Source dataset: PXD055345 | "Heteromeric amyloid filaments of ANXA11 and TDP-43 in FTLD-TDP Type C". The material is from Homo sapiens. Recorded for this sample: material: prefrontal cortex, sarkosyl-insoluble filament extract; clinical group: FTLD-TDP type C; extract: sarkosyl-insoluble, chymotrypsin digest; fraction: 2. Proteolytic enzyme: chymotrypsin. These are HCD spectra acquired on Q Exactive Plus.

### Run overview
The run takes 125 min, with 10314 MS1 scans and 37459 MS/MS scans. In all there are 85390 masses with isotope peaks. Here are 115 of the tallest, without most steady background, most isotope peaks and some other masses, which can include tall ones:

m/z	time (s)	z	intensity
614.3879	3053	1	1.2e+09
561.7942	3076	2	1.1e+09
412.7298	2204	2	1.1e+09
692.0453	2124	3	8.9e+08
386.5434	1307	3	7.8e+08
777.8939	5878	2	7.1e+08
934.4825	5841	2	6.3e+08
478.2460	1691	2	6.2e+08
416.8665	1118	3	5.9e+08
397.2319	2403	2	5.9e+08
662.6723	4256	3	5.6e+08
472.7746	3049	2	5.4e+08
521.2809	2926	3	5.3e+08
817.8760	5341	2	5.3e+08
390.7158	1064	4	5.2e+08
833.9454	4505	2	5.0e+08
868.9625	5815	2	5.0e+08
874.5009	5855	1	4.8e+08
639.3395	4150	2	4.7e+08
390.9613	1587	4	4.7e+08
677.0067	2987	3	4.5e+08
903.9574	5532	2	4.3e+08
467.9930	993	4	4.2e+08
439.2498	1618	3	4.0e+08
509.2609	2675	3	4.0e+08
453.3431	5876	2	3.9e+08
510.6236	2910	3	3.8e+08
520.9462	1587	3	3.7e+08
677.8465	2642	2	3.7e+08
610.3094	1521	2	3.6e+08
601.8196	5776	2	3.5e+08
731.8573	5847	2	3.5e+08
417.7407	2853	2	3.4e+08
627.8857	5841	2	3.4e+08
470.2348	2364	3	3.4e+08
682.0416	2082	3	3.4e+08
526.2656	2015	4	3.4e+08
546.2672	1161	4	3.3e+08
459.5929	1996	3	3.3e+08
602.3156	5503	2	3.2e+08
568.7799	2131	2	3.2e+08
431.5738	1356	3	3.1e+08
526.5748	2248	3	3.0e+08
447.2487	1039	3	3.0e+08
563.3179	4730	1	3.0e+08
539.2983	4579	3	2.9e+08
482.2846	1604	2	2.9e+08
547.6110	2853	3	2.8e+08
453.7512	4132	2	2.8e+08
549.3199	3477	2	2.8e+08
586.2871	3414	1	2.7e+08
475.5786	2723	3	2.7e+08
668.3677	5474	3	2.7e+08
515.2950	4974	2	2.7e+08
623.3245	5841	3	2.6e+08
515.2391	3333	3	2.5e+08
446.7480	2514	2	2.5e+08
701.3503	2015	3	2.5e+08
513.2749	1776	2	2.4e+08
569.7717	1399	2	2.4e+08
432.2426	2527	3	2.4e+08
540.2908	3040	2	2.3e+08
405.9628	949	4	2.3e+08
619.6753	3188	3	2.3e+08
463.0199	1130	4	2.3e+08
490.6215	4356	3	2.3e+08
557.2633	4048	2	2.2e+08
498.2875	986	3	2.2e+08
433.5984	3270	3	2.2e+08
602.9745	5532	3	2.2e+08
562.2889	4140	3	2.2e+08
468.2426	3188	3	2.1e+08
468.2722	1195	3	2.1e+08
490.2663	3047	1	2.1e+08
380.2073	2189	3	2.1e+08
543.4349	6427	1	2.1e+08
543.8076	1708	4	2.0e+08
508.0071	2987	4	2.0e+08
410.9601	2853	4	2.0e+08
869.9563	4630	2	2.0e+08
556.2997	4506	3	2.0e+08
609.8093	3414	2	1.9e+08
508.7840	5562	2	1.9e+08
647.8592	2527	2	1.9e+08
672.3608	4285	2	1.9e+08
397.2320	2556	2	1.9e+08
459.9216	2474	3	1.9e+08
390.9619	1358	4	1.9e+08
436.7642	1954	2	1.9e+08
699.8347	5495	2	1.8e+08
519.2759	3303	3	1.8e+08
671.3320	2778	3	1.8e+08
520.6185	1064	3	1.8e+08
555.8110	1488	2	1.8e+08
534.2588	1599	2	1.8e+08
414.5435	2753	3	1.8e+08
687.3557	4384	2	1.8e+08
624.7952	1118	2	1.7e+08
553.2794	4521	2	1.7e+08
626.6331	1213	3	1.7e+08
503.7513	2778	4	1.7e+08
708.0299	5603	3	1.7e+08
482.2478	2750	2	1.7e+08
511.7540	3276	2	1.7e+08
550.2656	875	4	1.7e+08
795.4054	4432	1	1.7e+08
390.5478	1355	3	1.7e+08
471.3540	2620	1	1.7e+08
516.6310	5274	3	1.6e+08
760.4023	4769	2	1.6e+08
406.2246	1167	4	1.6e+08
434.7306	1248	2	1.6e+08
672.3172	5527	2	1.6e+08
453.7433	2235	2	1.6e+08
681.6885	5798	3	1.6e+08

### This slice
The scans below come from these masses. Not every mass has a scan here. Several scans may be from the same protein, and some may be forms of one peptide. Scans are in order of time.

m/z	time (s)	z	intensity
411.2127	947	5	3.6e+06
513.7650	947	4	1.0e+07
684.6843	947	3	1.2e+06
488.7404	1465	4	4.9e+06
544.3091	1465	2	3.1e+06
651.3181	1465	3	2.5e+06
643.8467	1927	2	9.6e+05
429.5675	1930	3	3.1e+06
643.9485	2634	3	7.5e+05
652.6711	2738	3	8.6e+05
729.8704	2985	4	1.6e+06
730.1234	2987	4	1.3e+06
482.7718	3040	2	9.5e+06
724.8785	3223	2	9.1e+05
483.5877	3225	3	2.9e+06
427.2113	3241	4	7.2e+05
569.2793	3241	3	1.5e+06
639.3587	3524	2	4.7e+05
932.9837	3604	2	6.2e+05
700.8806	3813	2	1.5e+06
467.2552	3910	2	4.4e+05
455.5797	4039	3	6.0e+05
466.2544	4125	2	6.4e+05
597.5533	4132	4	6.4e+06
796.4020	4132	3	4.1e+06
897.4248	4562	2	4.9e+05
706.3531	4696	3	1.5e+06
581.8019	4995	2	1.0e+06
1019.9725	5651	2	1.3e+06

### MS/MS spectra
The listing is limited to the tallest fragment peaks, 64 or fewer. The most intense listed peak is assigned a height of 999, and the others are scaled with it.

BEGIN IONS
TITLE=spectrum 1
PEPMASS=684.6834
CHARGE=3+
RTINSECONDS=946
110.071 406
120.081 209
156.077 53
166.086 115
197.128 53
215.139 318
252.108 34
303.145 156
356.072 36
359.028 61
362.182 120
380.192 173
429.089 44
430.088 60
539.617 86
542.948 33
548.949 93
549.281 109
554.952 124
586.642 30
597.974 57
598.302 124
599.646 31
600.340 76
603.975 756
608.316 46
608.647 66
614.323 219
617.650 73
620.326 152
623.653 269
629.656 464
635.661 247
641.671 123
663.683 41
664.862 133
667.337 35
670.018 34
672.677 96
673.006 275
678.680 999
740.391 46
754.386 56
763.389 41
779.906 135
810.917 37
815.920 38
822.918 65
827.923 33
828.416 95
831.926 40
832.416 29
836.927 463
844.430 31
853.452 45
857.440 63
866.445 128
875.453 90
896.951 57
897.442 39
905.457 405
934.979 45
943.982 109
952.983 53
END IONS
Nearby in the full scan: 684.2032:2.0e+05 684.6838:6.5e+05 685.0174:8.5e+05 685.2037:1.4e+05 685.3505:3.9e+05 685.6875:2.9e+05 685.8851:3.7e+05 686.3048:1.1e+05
Marked peaks: 678.680 = precursor-H2O+++ | 603.975 = y14+++ | 836.927 = y13++ | 110.071 = immonium H | 905.457 = y14++ | 215.139 = a2 | 120.081 = immonium F | 380.192 = b3 | 303.145 = y2 | 779.906 = y12++ | 664.862 = y10++ | 866.445 = b14-H2O++ | 641.671 = y15+++ | 362.182 = b3-H2O | 166.086 = y1 | 943.982 = b15++ | 828.416 = y13-NH3++ | 875.453 = b14++ | 600.340 = y9++ | 896.951 = y14-NH3++ | 934.979 = b15-H2O++ | 815.920 = b13-H2O++ | 252.108 = internal HN | 827.923 = y13-H2O++
Ranking:
1. EIHNTEERQKRQVTHF (prob. 90%)
Source protein: Tyrosine-protein phosphatase non-receptor type 9 (PTPN9, P43378)

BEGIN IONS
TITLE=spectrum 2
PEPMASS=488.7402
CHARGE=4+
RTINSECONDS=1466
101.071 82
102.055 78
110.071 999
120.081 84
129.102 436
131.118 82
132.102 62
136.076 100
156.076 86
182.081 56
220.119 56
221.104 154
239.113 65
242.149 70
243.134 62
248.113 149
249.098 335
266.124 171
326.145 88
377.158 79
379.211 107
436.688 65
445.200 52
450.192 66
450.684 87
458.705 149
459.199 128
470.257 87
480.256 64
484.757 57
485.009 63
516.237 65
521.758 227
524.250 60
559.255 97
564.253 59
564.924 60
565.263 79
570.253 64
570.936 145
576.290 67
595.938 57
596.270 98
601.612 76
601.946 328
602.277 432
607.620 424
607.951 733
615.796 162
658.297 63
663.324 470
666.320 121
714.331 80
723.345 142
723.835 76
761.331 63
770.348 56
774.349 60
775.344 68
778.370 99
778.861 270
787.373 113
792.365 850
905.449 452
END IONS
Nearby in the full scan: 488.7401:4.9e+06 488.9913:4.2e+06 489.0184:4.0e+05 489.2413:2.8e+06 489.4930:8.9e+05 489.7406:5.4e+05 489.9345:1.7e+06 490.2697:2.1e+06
Marked peaks: 110.071 = immonium H | 792.365 = y6 | 607.951 = b15+++ isotope | 663.324 = y5 | 905.449 = y7 | 607.620 = b15+++ | 778.861 = y13-NH3++ | 521.758 = y8++ | 266.124 = internal QH | 615.796 = y10++ | 221.104 = internal TH-H2O | 570.936 = y14+++ | 723.345 = y12++ | 666.320 = y11++ | 787.373 = y13++ | 379.211 = b3 | 778.370 = y13-H2O++ | 326.145 = internal STH | 101.071 = immonium Q | 714.331 = y12-H2O++ | 102.055 = immonium E | 242.149 = b2 | 775.344 = y6-NH3 | 576.290 = y4 | 239.113 = internal TH | 132.102 = y1 | 243.134 = y2-NH3 | 524.250 = b9++ | 774.349 = y6-H2O | 445.200 = internal C[+57.0215]RQ
Ranking:
1. IQHQNTSTHIESC[+57.0215]RQL (prob. 99%)
Source protein: Zinc finger protein 638 (ZNF638, Q14966)

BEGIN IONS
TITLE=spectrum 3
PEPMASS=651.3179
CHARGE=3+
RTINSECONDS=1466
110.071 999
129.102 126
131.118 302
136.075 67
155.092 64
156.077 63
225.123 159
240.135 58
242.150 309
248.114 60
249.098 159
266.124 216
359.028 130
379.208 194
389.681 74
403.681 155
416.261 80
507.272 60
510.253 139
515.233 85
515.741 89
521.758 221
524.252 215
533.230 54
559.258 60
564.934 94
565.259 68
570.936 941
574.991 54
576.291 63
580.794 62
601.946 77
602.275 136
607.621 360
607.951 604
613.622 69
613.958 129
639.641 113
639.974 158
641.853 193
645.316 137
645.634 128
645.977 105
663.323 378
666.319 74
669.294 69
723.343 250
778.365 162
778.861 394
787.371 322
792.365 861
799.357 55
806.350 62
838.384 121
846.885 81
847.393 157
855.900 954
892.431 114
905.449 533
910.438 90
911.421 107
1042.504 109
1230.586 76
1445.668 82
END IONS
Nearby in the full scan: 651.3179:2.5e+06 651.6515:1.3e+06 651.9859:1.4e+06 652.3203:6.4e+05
The same neutral mass as scan 2, at another charge and at about the same time. Recurring here: scan 2's y5, y6, y7, y8++, y11++, y12++, y13++ and y14+++.
Marked peaks: 110.071 = immonium H | 855.900 = y14++ | 570.936 = y14+++ | 792.365 = y6 | 905.449 = y7 | 778.861 = y13-NH3++ | 663.323 = y5 | 787.371 = y13++ | 242.150 = b2 | 723.343 = y12++ | 521.758 = y8++ | 266.124 = internal QH | 524.252 = b9++ | 379.208 = b3 | 778.365 = y13-H2O++ | 225.123 = b2-NH3 | 847.393 = y14-NH3++ | 645.316 = b11++ | 613.958 = y15+++ isotope | 838.384 = b14-NH3++ | 892.431 = b8-H2O | 1042.504 = y8 | 911.421 = y15-NH3++ | 910.438 = b8 | 515.741 = b9-NH3++ | 1445.668 = y12 | 416.261 = y3 | 1230.586 = y10 | 666.319 = y11++ | 613.622 = y15+++ | 576.291 = y4 | 580.794 = b10++
Ranking:
1. IQHQNTSTHIESC[+57.0215]RQL (prob. 99%)
Source protein: Zinc finger protein 638 (ZNF638, Q14966)

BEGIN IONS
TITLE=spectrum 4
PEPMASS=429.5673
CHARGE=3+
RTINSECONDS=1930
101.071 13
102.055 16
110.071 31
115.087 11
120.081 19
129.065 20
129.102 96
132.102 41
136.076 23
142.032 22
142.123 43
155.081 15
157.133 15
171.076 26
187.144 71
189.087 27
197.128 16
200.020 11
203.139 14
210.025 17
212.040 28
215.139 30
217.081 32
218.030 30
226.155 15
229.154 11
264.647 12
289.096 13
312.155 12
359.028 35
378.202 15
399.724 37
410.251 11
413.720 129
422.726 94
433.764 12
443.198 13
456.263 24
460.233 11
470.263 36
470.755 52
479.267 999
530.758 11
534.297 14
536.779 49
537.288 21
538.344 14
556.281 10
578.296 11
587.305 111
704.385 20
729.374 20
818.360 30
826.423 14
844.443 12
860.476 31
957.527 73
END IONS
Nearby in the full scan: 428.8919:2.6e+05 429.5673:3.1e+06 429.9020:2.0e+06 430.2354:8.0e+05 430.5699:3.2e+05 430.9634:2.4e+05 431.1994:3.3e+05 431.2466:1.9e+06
Marked peaks: 479.267 = y9++ | 587.305 = y11++ | 957.527 = y9 | 187.144 = a2 | 470.755 = y9-NH3++ | 536.779 = y10++ | 132.102 = y1 | 217.081 = internal TD | 860.476 = y8 | 215.139 = b2 | 189.087 = internal TD-CO | 129.065 = internal GA | 704.385 = y6 | 197.128 = b2-H2O | 155.081 = internal PG | 538.344 = internal PGVRK | 203.139 = y2 | 101.071 = internal GA-CO | 289.096 = internal C[+57.0215]GA | 312.155 = b3-H2O | 410.251 = internal PGVR | 578.296 = b11++
Ranking:
1. ITDPGVRKC[+57.0215]GAL (prob. 98%)
Source protein: Heat shock 70 kDa protein 12B (HSPA12B, Q96MM6)

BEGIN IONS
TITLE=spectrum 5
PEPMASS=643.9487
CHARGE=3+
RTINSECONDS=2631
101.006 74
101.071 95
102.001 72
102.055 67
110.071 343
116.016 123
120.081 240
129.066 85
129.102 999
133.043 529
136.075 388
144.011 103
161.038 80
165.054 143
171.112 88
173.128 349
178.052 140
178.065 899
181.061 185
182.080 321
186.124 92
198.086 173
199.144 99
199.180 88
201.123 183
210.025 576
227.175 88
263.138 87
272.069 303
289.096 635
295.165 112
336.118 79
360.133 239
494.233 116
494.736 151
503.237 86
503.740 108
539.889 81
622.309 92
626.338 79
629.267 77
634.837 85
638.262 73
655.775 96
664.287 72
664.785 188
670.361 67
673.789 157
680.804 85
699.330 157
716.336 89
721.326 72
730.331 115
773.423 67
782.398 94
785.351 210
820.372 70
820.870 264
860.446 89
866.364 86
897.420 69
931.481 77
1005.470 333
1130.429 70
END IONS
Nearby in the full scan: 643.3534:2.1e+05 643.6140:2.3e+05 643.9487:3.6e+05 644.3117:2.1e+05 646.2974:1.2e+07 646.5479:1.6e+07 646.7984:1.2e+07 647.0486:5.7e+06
Marked peaks: -
Ranking: unassigned

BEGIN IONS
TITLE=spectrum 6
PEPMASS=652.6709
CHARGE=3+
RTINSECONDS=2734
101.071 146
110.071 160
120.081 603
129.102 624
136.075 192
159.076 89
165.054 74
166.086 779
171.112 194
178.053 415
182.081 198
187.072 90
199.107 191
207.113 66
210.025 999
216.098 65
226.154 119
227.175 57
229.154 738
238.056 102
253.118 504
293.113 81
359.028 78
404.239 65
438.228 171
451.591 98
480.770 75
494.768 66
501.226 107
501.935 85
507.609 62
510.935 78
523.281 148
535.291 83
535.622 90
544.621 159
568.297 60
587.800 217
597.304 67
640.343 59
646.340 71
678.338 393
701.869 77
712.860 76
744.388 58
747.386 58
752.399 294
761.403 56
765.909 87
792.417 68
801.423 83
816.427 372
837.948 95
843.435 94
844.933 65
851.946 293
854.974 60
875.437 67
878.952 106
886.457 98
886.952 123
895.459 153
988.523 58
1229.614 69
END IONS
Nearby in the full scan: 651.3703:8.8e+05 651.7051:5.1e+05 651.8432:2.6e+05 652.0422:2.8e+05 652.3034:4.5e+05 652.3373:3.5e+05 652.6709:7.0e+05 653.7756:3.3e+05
Marked peaks: 166.086 = y1 | 120.081 = immonium F | 253.118 = y2 | 816.427 = b15++ | 752.399 = b14++ | 851.946 = b16++ | 171.112 = a2 | 199.107 = b2 | 895.459 = b17++ | 101.071 = immonium Q | 886.952 = b17-NH3++ | 501.226 = b5 | 878.952 = y16++ | 886.457 = y8-H2O | 843.435 = b16-NH3++ | 1229.614 = y11
Ranking:
1. TPSQSPKPEVRAPQQASF via the M+1 peak (prob. 90%)
Source protein: Heat shock 70 kDa protein 12B (HSPA12B, Q96MM6)

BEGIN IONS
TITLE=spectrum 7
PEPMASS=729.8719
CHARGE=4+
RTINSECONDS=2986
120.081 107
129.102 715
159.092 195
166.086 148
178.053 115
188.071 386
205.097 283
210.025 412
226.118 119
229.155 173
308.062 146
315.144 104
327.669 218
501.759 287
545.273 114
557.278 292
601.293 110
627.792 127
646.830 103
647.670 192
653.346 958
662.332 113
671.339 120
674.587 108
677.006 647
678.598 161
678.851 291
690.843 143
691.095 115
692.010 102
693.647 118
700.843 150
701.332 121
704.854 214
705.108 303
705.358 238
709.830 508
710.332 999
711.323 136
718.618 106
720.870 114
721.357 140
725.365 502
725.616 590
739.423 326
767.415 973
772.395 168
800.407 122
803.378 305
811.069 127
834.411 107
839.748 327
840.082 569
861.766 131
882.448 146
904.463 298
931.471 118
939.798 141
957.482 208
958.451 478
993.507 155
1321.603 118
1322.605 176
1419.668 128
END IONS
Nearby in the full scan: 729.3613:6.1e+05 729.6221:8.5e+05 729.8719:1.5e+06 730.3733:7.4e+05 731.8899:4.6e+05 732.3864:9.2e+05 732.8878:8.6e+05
Marked peaks: 653.346 = y16+++ | 129.102 = a2 | 725.616 = precursor-NH3++++ isotope | 840.082 = y21+++ isotope | 725.365 = precursor-NH3++++ | 958.451 = b9 | 839.748 = y21+++ | 803.378 = y6 | 705.108 = y24++++ isotope | 904.463 = b24+++ | 557.278 = y9-H2O++ | 501.759 = y8++ | 205.097 = y1 | 705.358 = y24++++ 2nd isotope | 704.854 = y24++++ | 957.482 = b17++ | 159.092 = immonium W | 772.395 = y19+++ | 882.448 = y22+++ | 861.766 = b23+++ | 931.471 = y7 | 662.332 = b18+++ | 601.293 = b6 | 315.144 = y2-H2O
Ranking:
1. VGNKSDLEDKRQVSVEEAKNRAEQW via the M+1 peak (prob. 90%)
Source protein: Ras-related protein Ral-A (RALA, P11233)

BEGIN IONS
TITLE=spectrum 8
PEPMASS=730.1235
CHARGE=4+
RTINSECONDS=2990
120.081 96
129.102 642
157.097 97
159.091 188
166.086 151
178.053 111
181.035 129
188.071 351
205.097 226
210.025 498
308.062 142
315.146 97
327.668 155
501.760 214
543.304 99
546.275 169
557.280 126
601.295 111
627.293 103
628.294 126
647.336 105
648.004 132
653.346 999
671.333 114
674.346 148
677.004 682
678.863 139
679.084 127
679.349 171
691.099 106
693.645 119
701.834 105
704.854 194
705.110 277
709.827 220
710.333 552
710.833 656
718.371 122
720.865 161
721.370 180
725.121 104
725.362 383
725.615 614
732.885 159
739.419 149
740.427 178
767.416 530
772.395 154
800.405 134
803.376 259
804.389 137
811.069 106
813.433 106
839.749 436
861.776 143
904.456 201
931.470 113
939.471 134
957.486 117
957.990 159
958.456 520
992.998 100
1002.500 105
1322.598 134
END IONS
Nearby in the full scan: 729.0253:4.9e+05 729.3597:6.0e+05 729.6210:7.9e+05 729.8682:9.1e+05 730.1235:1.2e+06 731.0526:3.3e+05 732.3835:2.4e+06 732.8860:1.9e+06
Marked peaks: 653.346 = y16+++ | 129.102 = a2 | 725.615 = precursor-NH3++++ isotope | 958.456 = b9 | 839.749 = y21+++ | 725.362 = precursor-NH3++++ | 705.110 = y24++++ isotope | 803.376 = y6 | 205.097 = y1 | 501.760 = y8++ | 904.456 = b24+++ | 704.854 = y24++++ | 159.091 = immonium W | 957.990 = b17++ isotope | 772.395 = y19+++ | 861.776 = b23+++ | 939.471 = y24+++ | 557.280 = y9-H2O++ | 957.486 = b17++ | 671.333 = y5-H2O | 931.470 = y7 | 601.295 = b6 | 1002.500 = y8 | 725.121 = precursor-H2O++++ | 992.998 = b18++ | 315.146 = y2-H2O | 157.097 = b2
Ranking:
1. VGNKSDLEDKRQVSVEEAKNRAEQW via the M+2 peak (prob. 90%)
Source protein: Ras-related protein Ral-A (RALA, P11233)

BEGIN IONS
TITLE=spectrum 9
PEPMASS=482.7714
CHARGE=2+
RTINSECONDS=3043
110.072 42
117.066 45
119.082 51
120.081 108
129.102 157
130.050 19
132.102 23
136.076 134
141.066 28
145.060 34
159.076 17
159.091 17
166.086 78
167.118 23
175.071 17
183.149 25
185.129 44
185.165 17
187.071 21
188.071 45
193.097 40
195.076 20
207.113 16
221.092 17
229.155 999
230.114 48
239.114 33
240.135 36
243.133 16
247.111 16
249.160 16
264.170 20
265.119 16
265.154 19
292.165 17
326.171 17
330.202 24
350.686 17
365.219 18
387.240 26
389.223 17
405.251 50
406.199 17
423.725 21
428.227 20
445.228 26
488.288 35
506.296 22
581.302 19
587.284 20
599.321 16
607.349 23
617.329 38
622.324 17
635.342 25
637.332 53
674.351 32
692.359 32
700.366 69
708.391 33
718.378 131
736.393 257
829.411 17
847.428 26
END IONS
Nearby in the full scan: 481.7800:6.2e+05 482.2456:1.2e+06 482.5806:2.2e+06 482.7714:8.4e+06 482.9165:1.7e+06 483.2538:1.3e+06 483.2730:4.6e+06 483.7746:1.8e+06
Marked peaks: 229.155 = y2 | 736.393 = b6 | 136.076 = immonium Y | 718.378 = b6-H2O | 405.251 = b3 | 617.329 = b5-H2O | 708.391 = a6 | 387.240 = b3-H2O | 445.228 = internal IETT | 635.342 = b5 | 330.202 = y3 | 607.349 = a5 | 132.102 = y1 | 264.170 = a2 | 406.199 = internal YIE | 292.165 = b2 | 243.133 = internal IE
Ranking:
1. KYIETTPL (prob. 98%)
Source protein: Zinc finger protein 638 (ZNF638, Q14966)

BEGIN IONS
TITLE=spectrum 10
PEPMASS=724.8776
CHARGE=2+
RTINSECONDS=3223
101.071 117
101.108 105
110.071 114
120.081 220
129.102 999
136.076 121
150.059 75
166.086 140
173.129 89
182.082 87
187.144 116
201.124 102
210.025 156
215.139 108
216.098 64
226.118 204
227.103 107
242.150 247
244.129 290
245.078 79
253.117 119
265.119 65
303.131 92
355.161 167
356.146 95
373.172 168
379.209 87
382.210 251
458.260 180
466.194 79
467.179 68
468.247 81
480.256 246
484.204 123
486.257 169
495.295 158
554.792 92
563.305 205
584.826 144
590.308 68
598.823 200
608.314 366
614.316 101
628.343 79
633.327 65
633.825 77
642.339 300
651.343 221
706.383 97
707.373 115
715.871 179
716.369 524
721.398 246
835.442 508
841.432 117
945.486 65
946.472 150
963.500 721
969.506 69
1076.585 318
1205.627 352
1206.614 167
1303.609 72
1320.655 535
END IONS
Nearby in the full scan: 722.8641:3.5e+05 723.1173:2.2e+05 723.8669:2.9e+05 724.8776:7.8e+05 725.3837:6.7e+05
Marked peaks: 963.500 = y8 | 1320.655 = y11 | 716.369 = precursor-NH3++ | 835.442 = y7 | 608.314 = y5 | 1205.627 = y10 | 1076.585 = y9 | 642.339 = b11++ | 244.129 = b2 | 242.150 = internal IQ | 721.398 = y6 | 480.256 = y4 | 120.081 = immonium F | 563.305 = b9++ | 226.118 = b2-H2O | 598.823 = b10++ | 458.260 = a4 | 715.871 = precursor-H2O++ | 486.257 = b4 | 373.172 = b3 | 355.161 = b3-H2O | 946.472 = y8-NH3 | 166.086 = y1 | 253.117 = y2 | 101.071 = immonium Q | 227.103 = b2-NH3 | 101.108 = a1 | 614.316 = b5 | 356.146 = b3-NH3 | 554.792 = b9-NH3++ | 468.247 = b4-H2O | 245.078 = internal DE | 633.825 = b11-NH3++ | 969.506 = b8 | 590.308 = y5-H2O | 945.486 = y8-H2O | 633.327 = b11-H2O++
Ranking:
1. KDEIQNIQRASF (prob. 99%)
Source protein: Isoform 3 of Myosin-10 (MYH10, P35580-3) (or a close relative)

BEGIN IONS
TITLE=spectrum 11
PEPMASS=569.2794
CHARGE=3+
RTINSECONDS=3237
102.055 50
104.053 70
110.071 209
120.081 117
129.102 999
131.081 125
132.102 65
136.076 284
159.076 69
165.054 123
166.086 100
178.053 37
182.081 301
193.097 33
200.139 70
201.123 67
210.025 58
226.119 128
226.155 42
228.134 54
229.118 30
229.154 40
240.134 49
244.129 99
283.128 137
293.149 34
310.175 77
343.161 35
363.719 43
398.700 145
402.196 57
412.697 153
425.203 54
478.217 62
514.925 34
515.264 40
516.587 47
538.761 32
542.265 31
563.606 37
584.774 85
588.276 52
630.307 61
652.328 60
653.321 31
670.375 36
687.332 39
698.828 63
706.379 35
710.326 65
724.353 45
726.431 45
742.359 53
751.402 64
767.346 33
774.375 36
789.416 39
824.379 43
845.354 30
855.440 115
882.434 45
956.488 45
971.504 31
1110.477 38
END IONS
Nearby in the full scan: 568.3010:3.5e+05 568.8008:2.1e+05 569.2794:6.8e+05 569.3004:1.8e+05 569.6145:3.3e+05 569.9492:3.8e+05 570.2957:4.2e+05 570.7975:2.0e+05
Marked peaks: 182.081 = y1 | 136.076 = immonium Y | 110.071 = immonium H | 412.697 = b8++ | 131.081 = a2 | 584.774 = b11++ | 310.175 = y2 | 104.053 = immonium M | 159.076 = b2 | 710.326 = y12++ | 751.402 = y6 | 698.828 = b13++ | 478.217 = b9++ | 630.307 = b6 | 652.328 = y5 | 402.196 = b4 | 425.203 = y3 | 516.587 = y13+++ | 882.434 = y7 | 824.379 = b8 | 687.332 = b7 | 563.606 = precursor-NH3+++ | 774.375 = y13++ | 343.161 = internal NLD | 293.149 = y2-NH3 | 538.761 = y9++
Ranking:
1. SAKDIDGHMVNLDKY (prob. 99%)
Source protein: Phospholipid hydroperoxide glutathione peroxidase GPX4 (GPX4, P36969)

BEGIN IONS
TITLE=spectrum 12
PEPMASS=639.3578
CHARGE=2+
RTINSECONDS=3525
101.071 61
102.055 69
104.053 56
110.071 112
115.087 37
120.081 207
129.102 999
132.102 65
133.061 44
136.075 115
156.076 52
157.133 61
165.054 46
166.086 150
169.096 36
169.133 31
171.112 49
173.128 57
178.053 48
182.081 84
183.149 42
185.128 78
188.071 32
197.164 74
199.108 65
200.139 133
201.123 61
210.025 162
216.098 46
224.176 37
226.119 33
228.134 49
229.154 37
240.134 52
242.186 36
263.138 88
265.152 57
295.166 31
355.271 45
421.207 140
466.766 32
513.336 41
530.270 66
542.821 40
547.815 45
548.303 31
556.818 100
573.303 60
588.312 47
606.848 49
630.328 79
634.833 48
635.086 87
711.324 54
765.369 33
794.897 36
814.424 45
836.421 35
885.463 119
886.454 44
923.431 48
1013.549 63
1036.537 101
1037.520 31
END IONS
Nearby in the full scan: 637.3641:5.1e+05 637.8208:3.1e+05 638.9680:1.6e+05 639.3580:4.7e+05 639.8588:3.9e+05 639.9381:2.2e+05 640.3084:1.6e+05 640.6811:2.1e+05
Marked peaks: 120.081 = immonium F | 166.086 = y1 | 885.463 = b9 | 1036.537 = y10 | 556.818 = b11++ | 102.055 = immonium E | 1013.549 = b10 | 265.152 = y2 | 923.431 = y9 | 814.424 = b8 | 547.815 = b11-H2O++ | 355.271 = b3 | 513.336 = b5 | 224.176 = b2-H2O | 242.186 = b2 | 836.421 = y8 | 765.369 = y7 | 548.303 = b11-NH3++
Ranking:
1. KILSAN[+0.9840]GEAKVF (prob. 90%)
Source protein: Plasma membrane calcium-transporting ATPase 1 (ATP2B1, P20020)

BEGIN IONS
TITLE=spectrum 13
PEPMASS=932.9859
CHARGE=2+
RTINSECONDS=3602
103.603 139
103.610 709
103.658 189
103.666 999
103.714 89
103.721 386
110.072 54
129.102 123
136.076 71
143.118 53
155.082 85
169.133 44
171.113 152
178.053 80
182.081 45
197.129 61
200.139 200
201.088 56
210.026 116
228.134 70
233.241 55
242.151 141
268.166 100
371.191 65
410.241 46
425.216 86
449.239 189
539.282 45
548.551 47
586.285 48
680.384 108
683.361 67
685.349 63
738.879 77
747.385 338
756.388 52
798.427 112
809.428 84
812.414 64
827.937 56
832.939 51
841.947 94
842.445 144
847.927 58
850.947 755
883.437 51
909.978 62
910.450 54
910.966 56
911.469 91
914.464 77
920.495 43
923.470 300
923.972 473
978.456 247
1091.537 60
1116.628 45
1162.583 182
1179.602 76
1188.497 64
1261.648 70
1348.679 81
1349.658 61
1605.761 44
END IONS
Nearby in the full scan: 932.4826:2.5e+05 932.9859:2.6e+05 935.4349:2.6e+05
Marked peaks: 923.972 = precursor-NH3++ | 747.385 = y13++ | 923.470 = precursor-H2O++ | 978.456 = y8-NH3 | 1162.583 = y10-NH3 | 171.113 = b2 | 842.445 = b16++ isotope | 242.151 = b3 | 798.427 = b15++ | 680.384 = y5 | 841.947 = b16++ | 425.216 = y3 | 809.428 = y6 | 1348.679 = y12-NH3 | 738.879 = y13-NH3++ | 1179.602 = y10 | 136.076 = immonium Y | 1261.648 = y11-NH3 | 683.361 = y12++ | 371.191 = b4 | 685.349 = b7 | 1091.537 = y9-NH3 | 143.118 = a2 | 756.388 = b8 | 832.939 = b16-H2O++ | 586.285 = b6 | 182.081 = y1 | 1605.761 = y14-NH3
Ranking:
1. VAAEQSVALGEEVRRSY via the M+1 peak (prob. 99%)
Source protein: Heat shock 70 kDa protein 12B (HSPA12B, Q96MM6)

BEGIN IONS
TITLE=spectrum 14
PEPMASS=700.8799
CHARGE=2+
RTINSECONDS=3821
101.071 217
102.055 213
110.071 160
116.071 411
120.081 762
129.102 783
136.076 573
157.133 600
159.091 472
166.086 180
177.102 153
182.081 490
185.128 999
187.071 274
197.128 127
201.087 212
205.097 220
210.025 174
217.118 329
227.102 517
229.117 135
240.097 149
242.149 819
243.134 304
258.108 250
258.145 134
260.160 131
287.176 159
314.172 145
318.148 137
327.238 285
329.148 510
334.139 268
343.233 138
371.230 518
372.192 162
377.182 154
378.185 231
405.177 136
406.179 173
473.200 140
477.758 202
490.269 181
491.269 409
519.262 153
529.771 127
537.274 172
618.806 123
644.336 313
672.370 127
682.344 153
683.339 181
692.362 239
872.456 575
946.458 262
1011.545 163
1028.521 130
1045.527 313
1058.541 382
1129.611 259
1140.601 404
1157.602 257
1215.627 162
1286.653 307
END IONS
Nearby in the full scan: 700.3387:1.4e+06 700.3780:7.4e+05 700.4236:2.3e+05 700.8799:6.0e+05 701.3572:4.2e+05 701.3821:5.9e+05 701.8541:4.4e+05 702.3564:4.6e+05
Marked peaks: 185.128 = b2 | 242.149 = b3 | 157.133 = a2 | 1140.601 = b11 | 1045.527 = y9 | 243.134 = y2-NH3 | 946.458 = y8 | 101.071 = immonium Q | 102.055 = immonium E | 1215.627 = y11 | 260.160 = y2
Ranking:
1. LAGLVSRENAEQL via the M+1 peak (prob. 99%)
Source protein: Heat shock 70 kDa protein 12B (HSPA12B, Q96MM6)

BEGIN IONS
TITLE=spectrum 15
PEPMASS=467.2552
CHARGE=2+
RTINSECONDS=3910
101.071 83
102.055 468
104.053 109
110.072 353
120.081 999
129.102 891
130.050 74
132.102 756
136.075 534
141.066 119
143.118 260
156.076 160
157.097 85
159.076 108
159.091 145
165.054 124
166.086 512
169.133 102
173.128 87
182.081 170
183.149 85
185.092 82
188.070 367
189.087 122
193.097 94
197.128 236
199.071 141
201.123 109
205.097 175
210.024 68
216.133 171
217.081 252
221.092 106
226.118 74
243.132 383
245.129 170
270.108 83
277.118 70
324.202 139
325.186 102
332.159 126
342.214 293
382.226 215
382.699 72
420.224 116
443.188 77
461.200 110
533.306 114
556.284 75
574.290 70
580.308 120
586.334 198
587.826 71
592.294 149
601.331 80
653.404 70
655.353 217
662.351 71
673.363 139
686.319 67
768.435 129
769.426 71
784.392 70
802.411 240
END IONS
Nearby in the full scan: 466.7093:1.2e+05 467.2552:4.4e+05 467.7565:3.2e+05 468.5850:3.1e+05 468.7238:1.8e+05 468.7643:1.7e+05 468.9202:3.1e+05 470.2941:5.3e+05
Marked peaks: 120.081 = immonium F | 132.102 = y1 | 102.055 = immonium E | 243.132 = y2-H2O | 342.214 = b3 | 802.411 = b7 | 655.353 = b6-H2O | 586.334 = b5 | 592.294 = y5 | 673.363 = b6 | 324.202 = b3-H2O | 332.159 = internal PFS | 461.200 = internal PFSE | 325.186 = b3-NH3 | 226.118 = b2-NH3 | 574.290 = y5-H2O | 784.392 = b7-H2O
Ranking:
1. KNVPFSEL (prob. 85%)
Source protein: Zinc finger protein 638 (ZNF638, Q14966)

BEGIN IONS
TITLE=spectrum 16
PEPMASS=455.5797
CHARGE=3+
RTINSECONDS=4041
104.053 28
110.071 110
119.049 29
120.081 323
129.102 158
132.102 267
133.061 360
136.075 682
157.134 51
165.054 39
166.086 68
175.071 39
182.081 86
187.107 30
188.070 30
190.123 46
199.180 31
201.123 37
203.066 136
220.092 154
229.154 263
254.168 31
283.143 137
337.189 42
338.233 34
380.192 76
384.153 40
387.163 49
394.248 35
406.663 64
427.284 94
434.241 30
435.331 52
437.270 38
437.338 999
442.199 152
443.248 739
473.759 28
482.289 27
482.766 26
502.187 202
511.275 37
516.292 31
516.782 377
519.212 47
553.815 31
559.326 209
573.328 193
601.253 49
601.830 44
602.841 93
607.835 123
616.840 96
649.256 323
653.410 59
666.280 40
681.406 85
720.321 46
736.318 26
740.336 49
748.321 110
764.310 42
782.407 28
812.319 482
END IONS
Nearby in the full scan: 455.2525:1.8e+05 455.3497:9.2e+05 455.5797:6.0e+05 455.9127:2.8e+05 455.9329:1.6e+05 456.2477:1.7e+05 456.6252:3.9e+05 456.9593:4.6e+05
Marked peaks: 443.248 = b8++ | 516.782 = b9++ | 133.061 = y1 | 120.081 = immonium F | 573.328 = b10++ | 220.092 = y2 | 203.066 = y2-NH3 | 607.835 = b11-H2O++ | 616.840 = b11++ | 434.241 = b8-H2O++
Ranking:
1. RSVRASIDFLSN (prob. 90%)
Source protein: Heat shock 70 kDa protein 12B (HSPA12B, Q96MM6)

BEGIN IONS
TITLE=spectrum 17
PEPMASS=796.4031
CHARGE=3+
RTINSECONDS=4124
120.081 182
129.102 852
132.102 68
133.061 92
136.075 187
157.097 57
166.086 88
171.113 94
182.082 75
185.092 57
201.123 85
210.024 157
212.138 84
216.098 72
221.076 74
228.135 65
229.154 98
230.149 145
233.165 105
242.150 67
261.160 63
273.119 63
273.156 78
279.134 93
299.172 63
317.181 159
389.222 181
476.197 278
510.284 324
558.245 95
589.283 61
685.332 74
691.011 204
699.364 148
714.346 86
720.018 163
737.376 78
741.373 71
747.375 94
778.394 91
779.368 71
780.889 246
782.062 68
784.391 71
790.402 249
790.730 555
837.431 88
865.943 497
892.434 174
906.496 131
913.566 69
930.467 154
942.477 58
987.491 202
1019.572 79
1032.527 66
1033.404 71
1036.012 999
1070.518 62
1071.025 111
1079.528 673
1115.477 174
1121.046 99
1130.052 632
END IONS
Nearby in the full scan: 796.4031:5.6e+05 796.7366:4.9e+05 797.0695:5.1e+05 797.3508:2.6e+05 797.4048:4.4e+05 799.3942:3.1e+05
Marked peaks: 1036.012 = y19++ | 1079.528 = y20++ | 1130.052 = y21++ | 790.730 = precursor-NH3+++ | 865.943 = y16++ | 510.284 = y8++ | 790.402 = precursor-H2O+++ | 780.889 = y14++ | 691.011 = y19+++ | 987.491 = y18++ | 120.081 = immonium F | 389.222 = y6++ | 720.018 = y20+++ | 317.181 = b3 | 930.467 = y17++ | 230.149 = b2 | 1071.025 = y20-NH3++ | 1121.046 = y21-H2O++ | 171.113 = internal GL | 837.431 = y15++ | 166.086 = y1 | 714.346 = b7 | 201.123 = internal LS | 212.138 = b2-H2O | 1019.572 = y8 | 737.376 = y13++ | 741.373 = b15++ | 299.172 = b3-H2O | 1070.518 = y20-H2O++ | 157.097 = internal SP-CO | 185.092 = internal SP
Ranking:
1. KTSPNEGLSGNPADLERREAVF (prob. 99%)
Source protein: Plasma membrane calcium-transporting ATPase 1 (ATP2B1, P20020)

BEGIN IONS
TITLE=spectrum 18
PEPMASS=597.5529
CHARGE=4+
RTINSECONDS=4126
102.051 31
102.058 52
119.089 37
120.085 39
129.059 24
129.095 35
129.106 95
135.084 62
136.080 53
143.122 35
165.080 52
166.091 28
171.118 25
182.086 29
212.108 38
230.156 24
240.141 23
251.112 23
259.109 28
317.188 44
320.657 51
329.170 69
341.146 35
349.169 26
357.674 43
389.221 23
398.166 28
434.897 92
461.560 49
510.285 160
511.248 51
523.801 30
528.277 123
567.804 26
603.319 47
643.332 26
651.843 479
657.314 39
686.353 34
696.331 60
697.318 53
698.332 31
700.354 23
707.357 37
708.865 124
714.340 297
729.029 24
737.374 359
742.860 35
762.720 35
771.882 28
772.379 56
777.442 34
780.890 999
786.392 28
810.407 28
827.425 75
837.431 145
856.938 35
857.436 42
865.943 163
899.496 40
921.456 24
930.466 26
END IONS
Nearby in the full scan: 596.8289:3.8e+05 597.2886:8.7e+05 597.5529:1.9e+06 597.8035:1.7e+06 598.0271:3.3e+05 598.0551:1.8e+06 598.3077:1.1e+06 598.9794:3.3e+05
Same neutral mass as scan 17, at another charge and at about the same time. The peaks in common include scan 17's b7, y6++, y8++, y13++, y14++, y15++, y16++ and y17++.
Marked peaks: 780.890 = y14++ | 651.843 = y11++ | 737.374 = y13++ | 714.340 = b7 | 865.943 = y16++ | 510.285 = y8++ | 837.431 = y15++ | 708.865 = y12++ | 528.277 = b5 | 434.897 = y11+++ | 827.425 = b8 | 696.331 = b7-H2O | 772.379 = y14-NH3++ | 697.318 = b7-NH3 | 511.248 = b5-NH3 | 603.319 = y10++ | 357.674 = b7++ | 857.436 = y16-NH3++ | 657.314 = b6 | 341.146 = internal PNE | 856.938 = y16-H2O++ | 777.442 = y6 | 398.166 = internal PNEG | 771.882 = y14-H2O++ | 930.466 = y17++ | 567.804 = y9++ | 643.332 = y11-NH3++ | 921.456 = y17-H2O++ | 700.354 = y12-NH3++ | 389.221 = y6++
Ranking:
1. KTSPNEGLSGNPADLERREAVF (prob. 99%)
Source protein: Plasma membrane calcium-transporting ATPase 1 (ATP2B1, P20020)

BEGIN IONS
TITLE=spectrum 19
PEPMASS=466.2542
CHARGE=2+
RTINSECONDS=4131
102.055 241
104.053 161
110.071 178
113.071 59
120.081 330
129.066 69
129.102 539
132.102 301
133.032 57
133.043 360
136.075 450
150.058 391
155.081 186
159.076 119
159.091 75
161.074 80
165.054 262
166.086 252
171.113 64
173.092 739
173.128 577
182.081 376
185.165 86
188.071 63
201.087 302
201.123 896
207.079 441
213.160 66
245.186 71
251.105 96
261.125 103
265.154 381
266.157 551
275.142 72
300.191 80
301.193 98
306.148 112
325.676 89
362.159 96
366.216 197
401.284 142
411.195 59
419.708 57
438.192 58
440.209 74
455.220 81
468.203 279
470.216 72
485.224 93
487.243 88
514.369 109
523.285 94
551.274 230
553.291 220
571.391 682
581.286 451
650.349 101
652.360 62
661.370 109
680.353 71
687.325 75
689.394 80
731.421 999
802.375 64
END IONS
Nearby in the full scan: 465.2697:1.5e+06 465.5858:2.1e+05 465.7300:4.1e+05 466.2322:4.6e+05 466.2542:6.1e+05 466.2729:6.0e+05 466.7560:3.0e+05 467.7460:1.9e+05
Marked peaks: 731.421 = y6 | 173.092 = a2 | 571.391 = y5 | 133.043 = immonium C(cam) | 201.087 = b2 | 132.102 = y1 | 102.055 = immonium E | 366.216 = y6++ | 401.284 = y3 | 514.369 = y4 | 487.243 = internal C[+57.0215]GLR | 687.325 = b6 | 245.186 = y2
Ranking:
1. AEC[+57.0215]GLRIL (prob. 99%)
Source protein: Phospholipid hydroperoxide glutathione peroxidase GPX4 (GPX4, P36969)

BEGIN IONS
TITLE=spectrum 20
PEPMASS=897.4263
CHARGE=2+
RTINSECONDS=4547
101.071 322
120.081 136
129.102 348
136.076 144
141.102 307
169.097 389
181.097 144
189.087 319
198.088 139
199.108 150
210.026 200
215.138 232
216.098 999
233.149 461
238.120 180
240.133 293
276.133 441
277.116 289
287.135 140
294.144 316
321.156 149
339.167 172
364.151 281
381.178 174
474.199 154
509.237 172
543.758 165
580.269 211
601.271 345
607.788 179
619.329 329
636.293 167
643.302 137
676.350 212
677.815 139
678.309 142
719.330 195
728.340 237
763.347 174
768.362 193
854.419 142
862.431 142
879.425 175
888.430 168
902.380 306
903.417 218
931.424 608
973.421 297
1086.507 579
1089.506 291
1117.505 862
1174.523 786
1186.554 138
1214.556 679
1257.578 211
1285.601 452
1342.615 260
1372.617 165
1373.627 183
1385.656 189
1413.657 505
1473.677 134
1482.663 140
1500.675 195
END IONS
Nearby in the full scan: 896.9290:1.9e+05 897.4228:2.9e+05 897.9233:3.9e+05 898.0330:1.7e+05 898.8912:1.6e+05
Marked peaks: 216.098 = internal GAS | 1214.556 = b11 | 1086.507 = b10 | 1413.657 = b14 | 1285.601 = b12 | 276.133 = y2-H2O | 101.071 = immonium Q | 189.087 = a2 | 294.144 = y2 | 902.380 = b8 | 973.421 = b9 | 277.116 = y2-NH3 | 364.151 = y3-NH3 | 1342.615 = b13 | 580.269 = y6 | 1500.675 = b15 | 1385.656 = a14 | 607.788 = b11++ | 381.178 = y3 | 509.237 = y5 | 888.430 = precursor-H2O++ | 543.758 = b10++ | 1482.663 = b15-H2O | 287.135 = internal ASQ | 198.088 = internal GAS-H2O | 643.302 = b12++ | 120.081 = immonium F
Ranking:
1. SELDDRADALQAGASQF (prob. 90%)
Source protein: Vesicle-associated membrane protein 2 (VAMP2, P63027) (or a close relative)

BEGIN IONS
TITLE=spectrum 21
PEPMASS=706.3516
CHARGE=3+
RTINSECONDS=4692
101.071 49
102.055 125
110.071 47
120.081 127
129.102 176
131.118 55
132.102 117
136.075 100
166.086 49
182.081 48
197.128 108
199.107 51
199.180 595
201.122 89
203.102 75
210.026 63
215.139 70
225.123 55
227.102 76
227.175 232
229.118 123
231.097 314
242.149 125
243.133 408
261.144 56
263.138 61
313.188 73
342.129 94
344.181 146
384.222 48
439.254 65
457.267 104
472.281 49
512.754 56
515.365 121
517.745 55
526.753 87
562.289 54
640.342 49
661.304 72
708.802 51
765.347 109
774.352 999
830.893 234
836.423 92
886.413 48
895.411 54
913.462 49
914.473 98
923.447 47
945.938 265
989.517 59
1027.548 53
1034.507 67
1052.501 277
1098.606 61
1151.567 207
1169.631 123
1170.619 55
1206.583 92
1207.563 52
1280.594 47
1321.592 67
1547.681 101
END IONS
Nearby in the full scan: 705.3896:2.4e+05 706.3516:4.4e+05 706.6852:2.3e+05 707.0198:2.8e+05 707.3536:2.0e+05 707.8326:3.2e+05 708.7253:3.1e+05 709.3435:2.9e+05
Marked peaks: 774.352 = y13++ | 199.180 = a2 | 243.133 = internal EL | 231.097 = internal TE | 945.938 = y16++ | 830.893 = y14++ | 227.175 = b2 | 344.181 = internal ITE | 102.055 = immonium E | 515.365 = y4 | 132.102 = y1 | 765.347 = y13-H2O++ | 197.128 = internal IT-H2O | 457.267 = b4 | 342.129 = internal PED | 1206.583 = y10 | 227.102 = internal PE | 203.102 = internal TE-CO | 661.304 = y11++ | 215.139 = internal IT | 1321.592 = y11 | 439.254 = b4-H2O | 989.517 = y8 | 225.123 = internal EL-H2O | 895.411 = y15++ | 199.107 = internal PE-CO | 886.413 = y15-H2O++
Ranking:
1. LITELPEDGC[+57.0215]TEEDVRKL (prob. 99%)
Source protein: Zinc finger protein 638 (ZNF638, Q14966)

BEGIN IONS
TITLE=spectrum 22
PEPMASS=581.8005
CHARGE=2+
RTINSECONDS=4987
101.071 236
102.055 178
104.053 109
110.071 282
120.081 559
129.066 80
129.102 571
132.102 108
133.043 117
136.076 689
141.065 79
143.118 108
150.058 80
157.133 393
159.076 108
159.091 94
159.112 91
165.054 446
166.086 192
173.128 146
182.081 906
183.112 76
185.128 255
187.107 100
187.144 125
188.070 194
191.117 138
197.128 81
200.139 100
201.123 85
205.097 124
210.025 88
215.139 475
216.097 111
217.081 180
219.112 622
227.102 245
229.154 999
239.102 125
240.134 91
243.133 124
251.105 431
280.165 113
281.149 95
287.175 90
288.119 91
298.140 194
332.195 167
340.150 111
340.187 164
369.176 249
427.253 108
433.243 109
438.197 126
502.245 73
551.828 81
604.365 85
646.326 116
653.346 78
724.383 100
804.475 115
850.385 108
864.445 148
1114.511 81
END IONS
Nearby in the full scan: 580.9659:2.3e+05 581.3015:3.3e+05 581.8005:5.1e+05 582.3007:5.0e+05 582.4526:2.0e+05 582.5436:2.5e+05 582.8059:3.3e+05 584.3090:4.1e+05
Marked peaks: 182.081 = y1 | 136.076 = immonium Y | 157.133 = a2 | 185.128 = b2 | 369.176 = internal PEAA | 298.140 = internal PEA | 102.055 = immonium E | 340.187 = internal LEP | 864.445 = b9-H2O | 427.253 = b4 | 724.383 = b7 | 281.149 = y2 | 653.346 = b6
Ranking:
1. IALEPEAASVY (prob. 99%)
Source protein: Heat shock 70 kDa protein 12B (HSPA12B, Q96MM6)

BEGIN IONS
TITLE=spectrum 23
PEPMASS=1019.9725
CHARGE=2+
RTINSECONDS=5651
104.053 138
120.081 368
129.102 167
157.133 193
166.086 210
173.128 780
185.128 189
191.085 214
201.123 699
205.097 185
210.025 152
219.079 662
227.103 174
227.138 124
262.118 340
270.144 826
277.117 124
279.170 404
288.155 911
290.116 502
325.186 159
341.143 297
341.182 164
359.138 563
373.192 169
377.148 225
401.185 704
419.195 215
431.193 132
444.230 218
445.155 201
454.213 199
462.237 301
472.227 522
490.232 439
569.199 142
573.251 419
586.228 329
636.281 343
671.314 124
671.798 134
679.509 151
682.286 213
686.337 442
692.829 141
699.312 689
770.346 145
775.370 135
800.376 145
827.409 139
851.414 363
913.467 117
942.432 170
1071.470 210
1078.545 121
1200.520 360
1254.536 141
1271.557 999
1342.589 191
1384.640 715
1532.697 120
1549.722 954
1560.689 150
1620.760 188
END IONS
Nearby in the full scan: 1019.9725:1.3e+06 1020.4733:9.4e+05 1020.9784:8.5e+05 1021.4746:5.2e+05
Marked peaks: 1549.722 = y13 | 288.155 = b3 | 270.144 = b3-H2O | 173.128 = a2 | 401.185 = b4-H2O | 201.123 = b2 | 699.312 = internal PENMNI | 219.079 = internal SM | 472.227 = b5-H2O | 290.116 = internal SMA | 490.232 = b5 | 279.170 = y2 | 120.081 = immonium F | 851.414 = y7 | 586.228 = internal PENMN | 462.237 = a5 | 341.143 = internal PEN | 419.195 = b4 | 191.085 = internal SM-CO | 166.086 = y1 | 445.155 = internal DEEA | 157.133 = internal AI-CO | 185.128 = internal AI | 1620.760 = y14 | 227.103 = internal PE | 1560.689 = b14 | 104.053 = immonium M | 775.370 = y13++ | 1078.545 = y9 | 1532.697 = y13-NH3
Ranking:
1. SISMAPENMNIKDEEAIF (prob. 99%)
Source protein: Zinc finger protein 638 (ZNF638, Q14966)

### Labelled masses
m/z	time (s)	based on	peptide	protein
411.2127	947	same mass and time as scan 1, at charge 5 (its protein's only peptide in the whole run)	EIHNTEERQKRQVTHF	PTPN9 (rests on one peptide)
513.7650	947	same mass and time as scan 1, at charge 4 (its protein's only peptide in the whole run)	EIHNTEERQKRQVTHF	PTPN9 (rests on one peptide)
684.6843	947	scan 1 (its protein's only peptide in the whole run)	EIHNTEERQKRQVTHF	PTPN9 (rests on one peptide)
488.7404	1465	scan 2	IQHQNTSTHIESC[+57.0215]RQL	ZNF638
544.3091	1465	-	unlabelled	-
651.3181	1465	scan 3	IQHQNTSTHIESC[+57.0215]RQL	ZNF638
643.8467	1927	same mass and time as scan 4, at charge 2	ITDPGVRKC[+57.0215]GAL	HSPA12B
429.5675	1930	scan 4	ITDPGVRKC[+57.0215]GAL	HSPA12B
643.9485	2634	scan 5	unlabelled	-
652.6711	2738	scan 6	TPSQSPKPEVRAPQQASF via the M+1 peak	HSPA12B
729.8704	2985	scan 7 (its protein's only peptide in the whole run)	VGNKSDLEDKRQVSVEEAKNRAEQW via the M+1 peak	RALA (rests on one peptide)
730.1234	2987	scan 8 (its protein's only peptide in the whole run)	VGNKSDLEDKRQVSVEEAKNRAEQW via the M+2 peak	RALA (rests on one peptide)
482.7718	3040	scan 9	KYIETTPL	ZNF638
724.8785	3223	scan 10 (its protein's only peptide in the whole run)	KDEIQNIQRASF	MYH10 (or a close relative) (rests on one peptide)
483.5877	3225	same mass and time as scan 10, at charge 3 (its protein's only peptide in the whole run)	KDEIQNIQRASF	MYH10 (or a close relative) (rests on one peptide)
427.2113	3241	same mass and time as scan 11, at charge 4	SAKDIDGHMVNLDKY	GPX4
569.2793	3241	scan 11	SAKDIDGHMVNLDKY	GPX4
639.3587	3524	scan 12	KILSAN[+0.9840]GEAKVF	ATP2B1
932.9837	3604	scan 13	VAAEQSVALGEEVRRSY via the M+1 peak	HSPA12B
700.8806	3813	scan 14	LAGLVSRENAEQL via the M+1 peak	HSPA12B
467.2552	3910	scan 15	KNVPFSEL	ZNF638
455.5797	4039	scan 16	RSVRASIDFLSN	HSPA12B
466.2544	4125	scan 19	AEC[+57.0215]GLRIL	GPX4
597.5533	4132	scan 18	KTSPNEGLSGNPADLERREAVF	ATP2B1
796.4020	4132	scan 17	KTSPNEGLSGNPADLERREAVF	ATP2B1
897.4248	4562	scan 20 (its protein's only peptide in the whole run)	SELDDRADALQAGASQF	VAMP2 (or a close relative) (rests on one peptide)
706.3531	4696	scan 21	LITELPEDGC[+57.0215]TEEDVRKL	ZNF638
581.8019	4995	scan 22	IALEPEAASVY	HSPA12B
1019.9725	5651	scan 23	SISMAPENMNIKDEEAIF	ZNF638

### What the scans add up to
- Scans 2, 3, 9, 15, 21 and 23: 5 peptides of Zinc finger protein 638 (ZNF638, Q14966). These scans cover residues 442-457, 679-696, 730-737, 973-990 and 1570-1577 of its 1978 residues.
- Scans 4, 6, 13, 14, 16 and 22: 6 peptides of Heat shock 70 kDa protein 12B (HSPA12B, Q96MM6). These scans cover residues 42-59, 225-237, 239-249, 578-594, 619-630 and 675-686 of its 686 residues.
- Scans 11 and 19: 2 peptides of Phospholipid hydroperoxide glutathione peroxidase GPX4 (GPX4, P36969). These scans cover residues 45-59 and 91-98 of its 197 residues.
- Scans 12, 17 and 18: 2 peptides of Plasma membrane calcium-transporting ATPase 1 (ATP2B1, P20020). These scans cover residues 64-85 and 613-624 of its 1220 residues.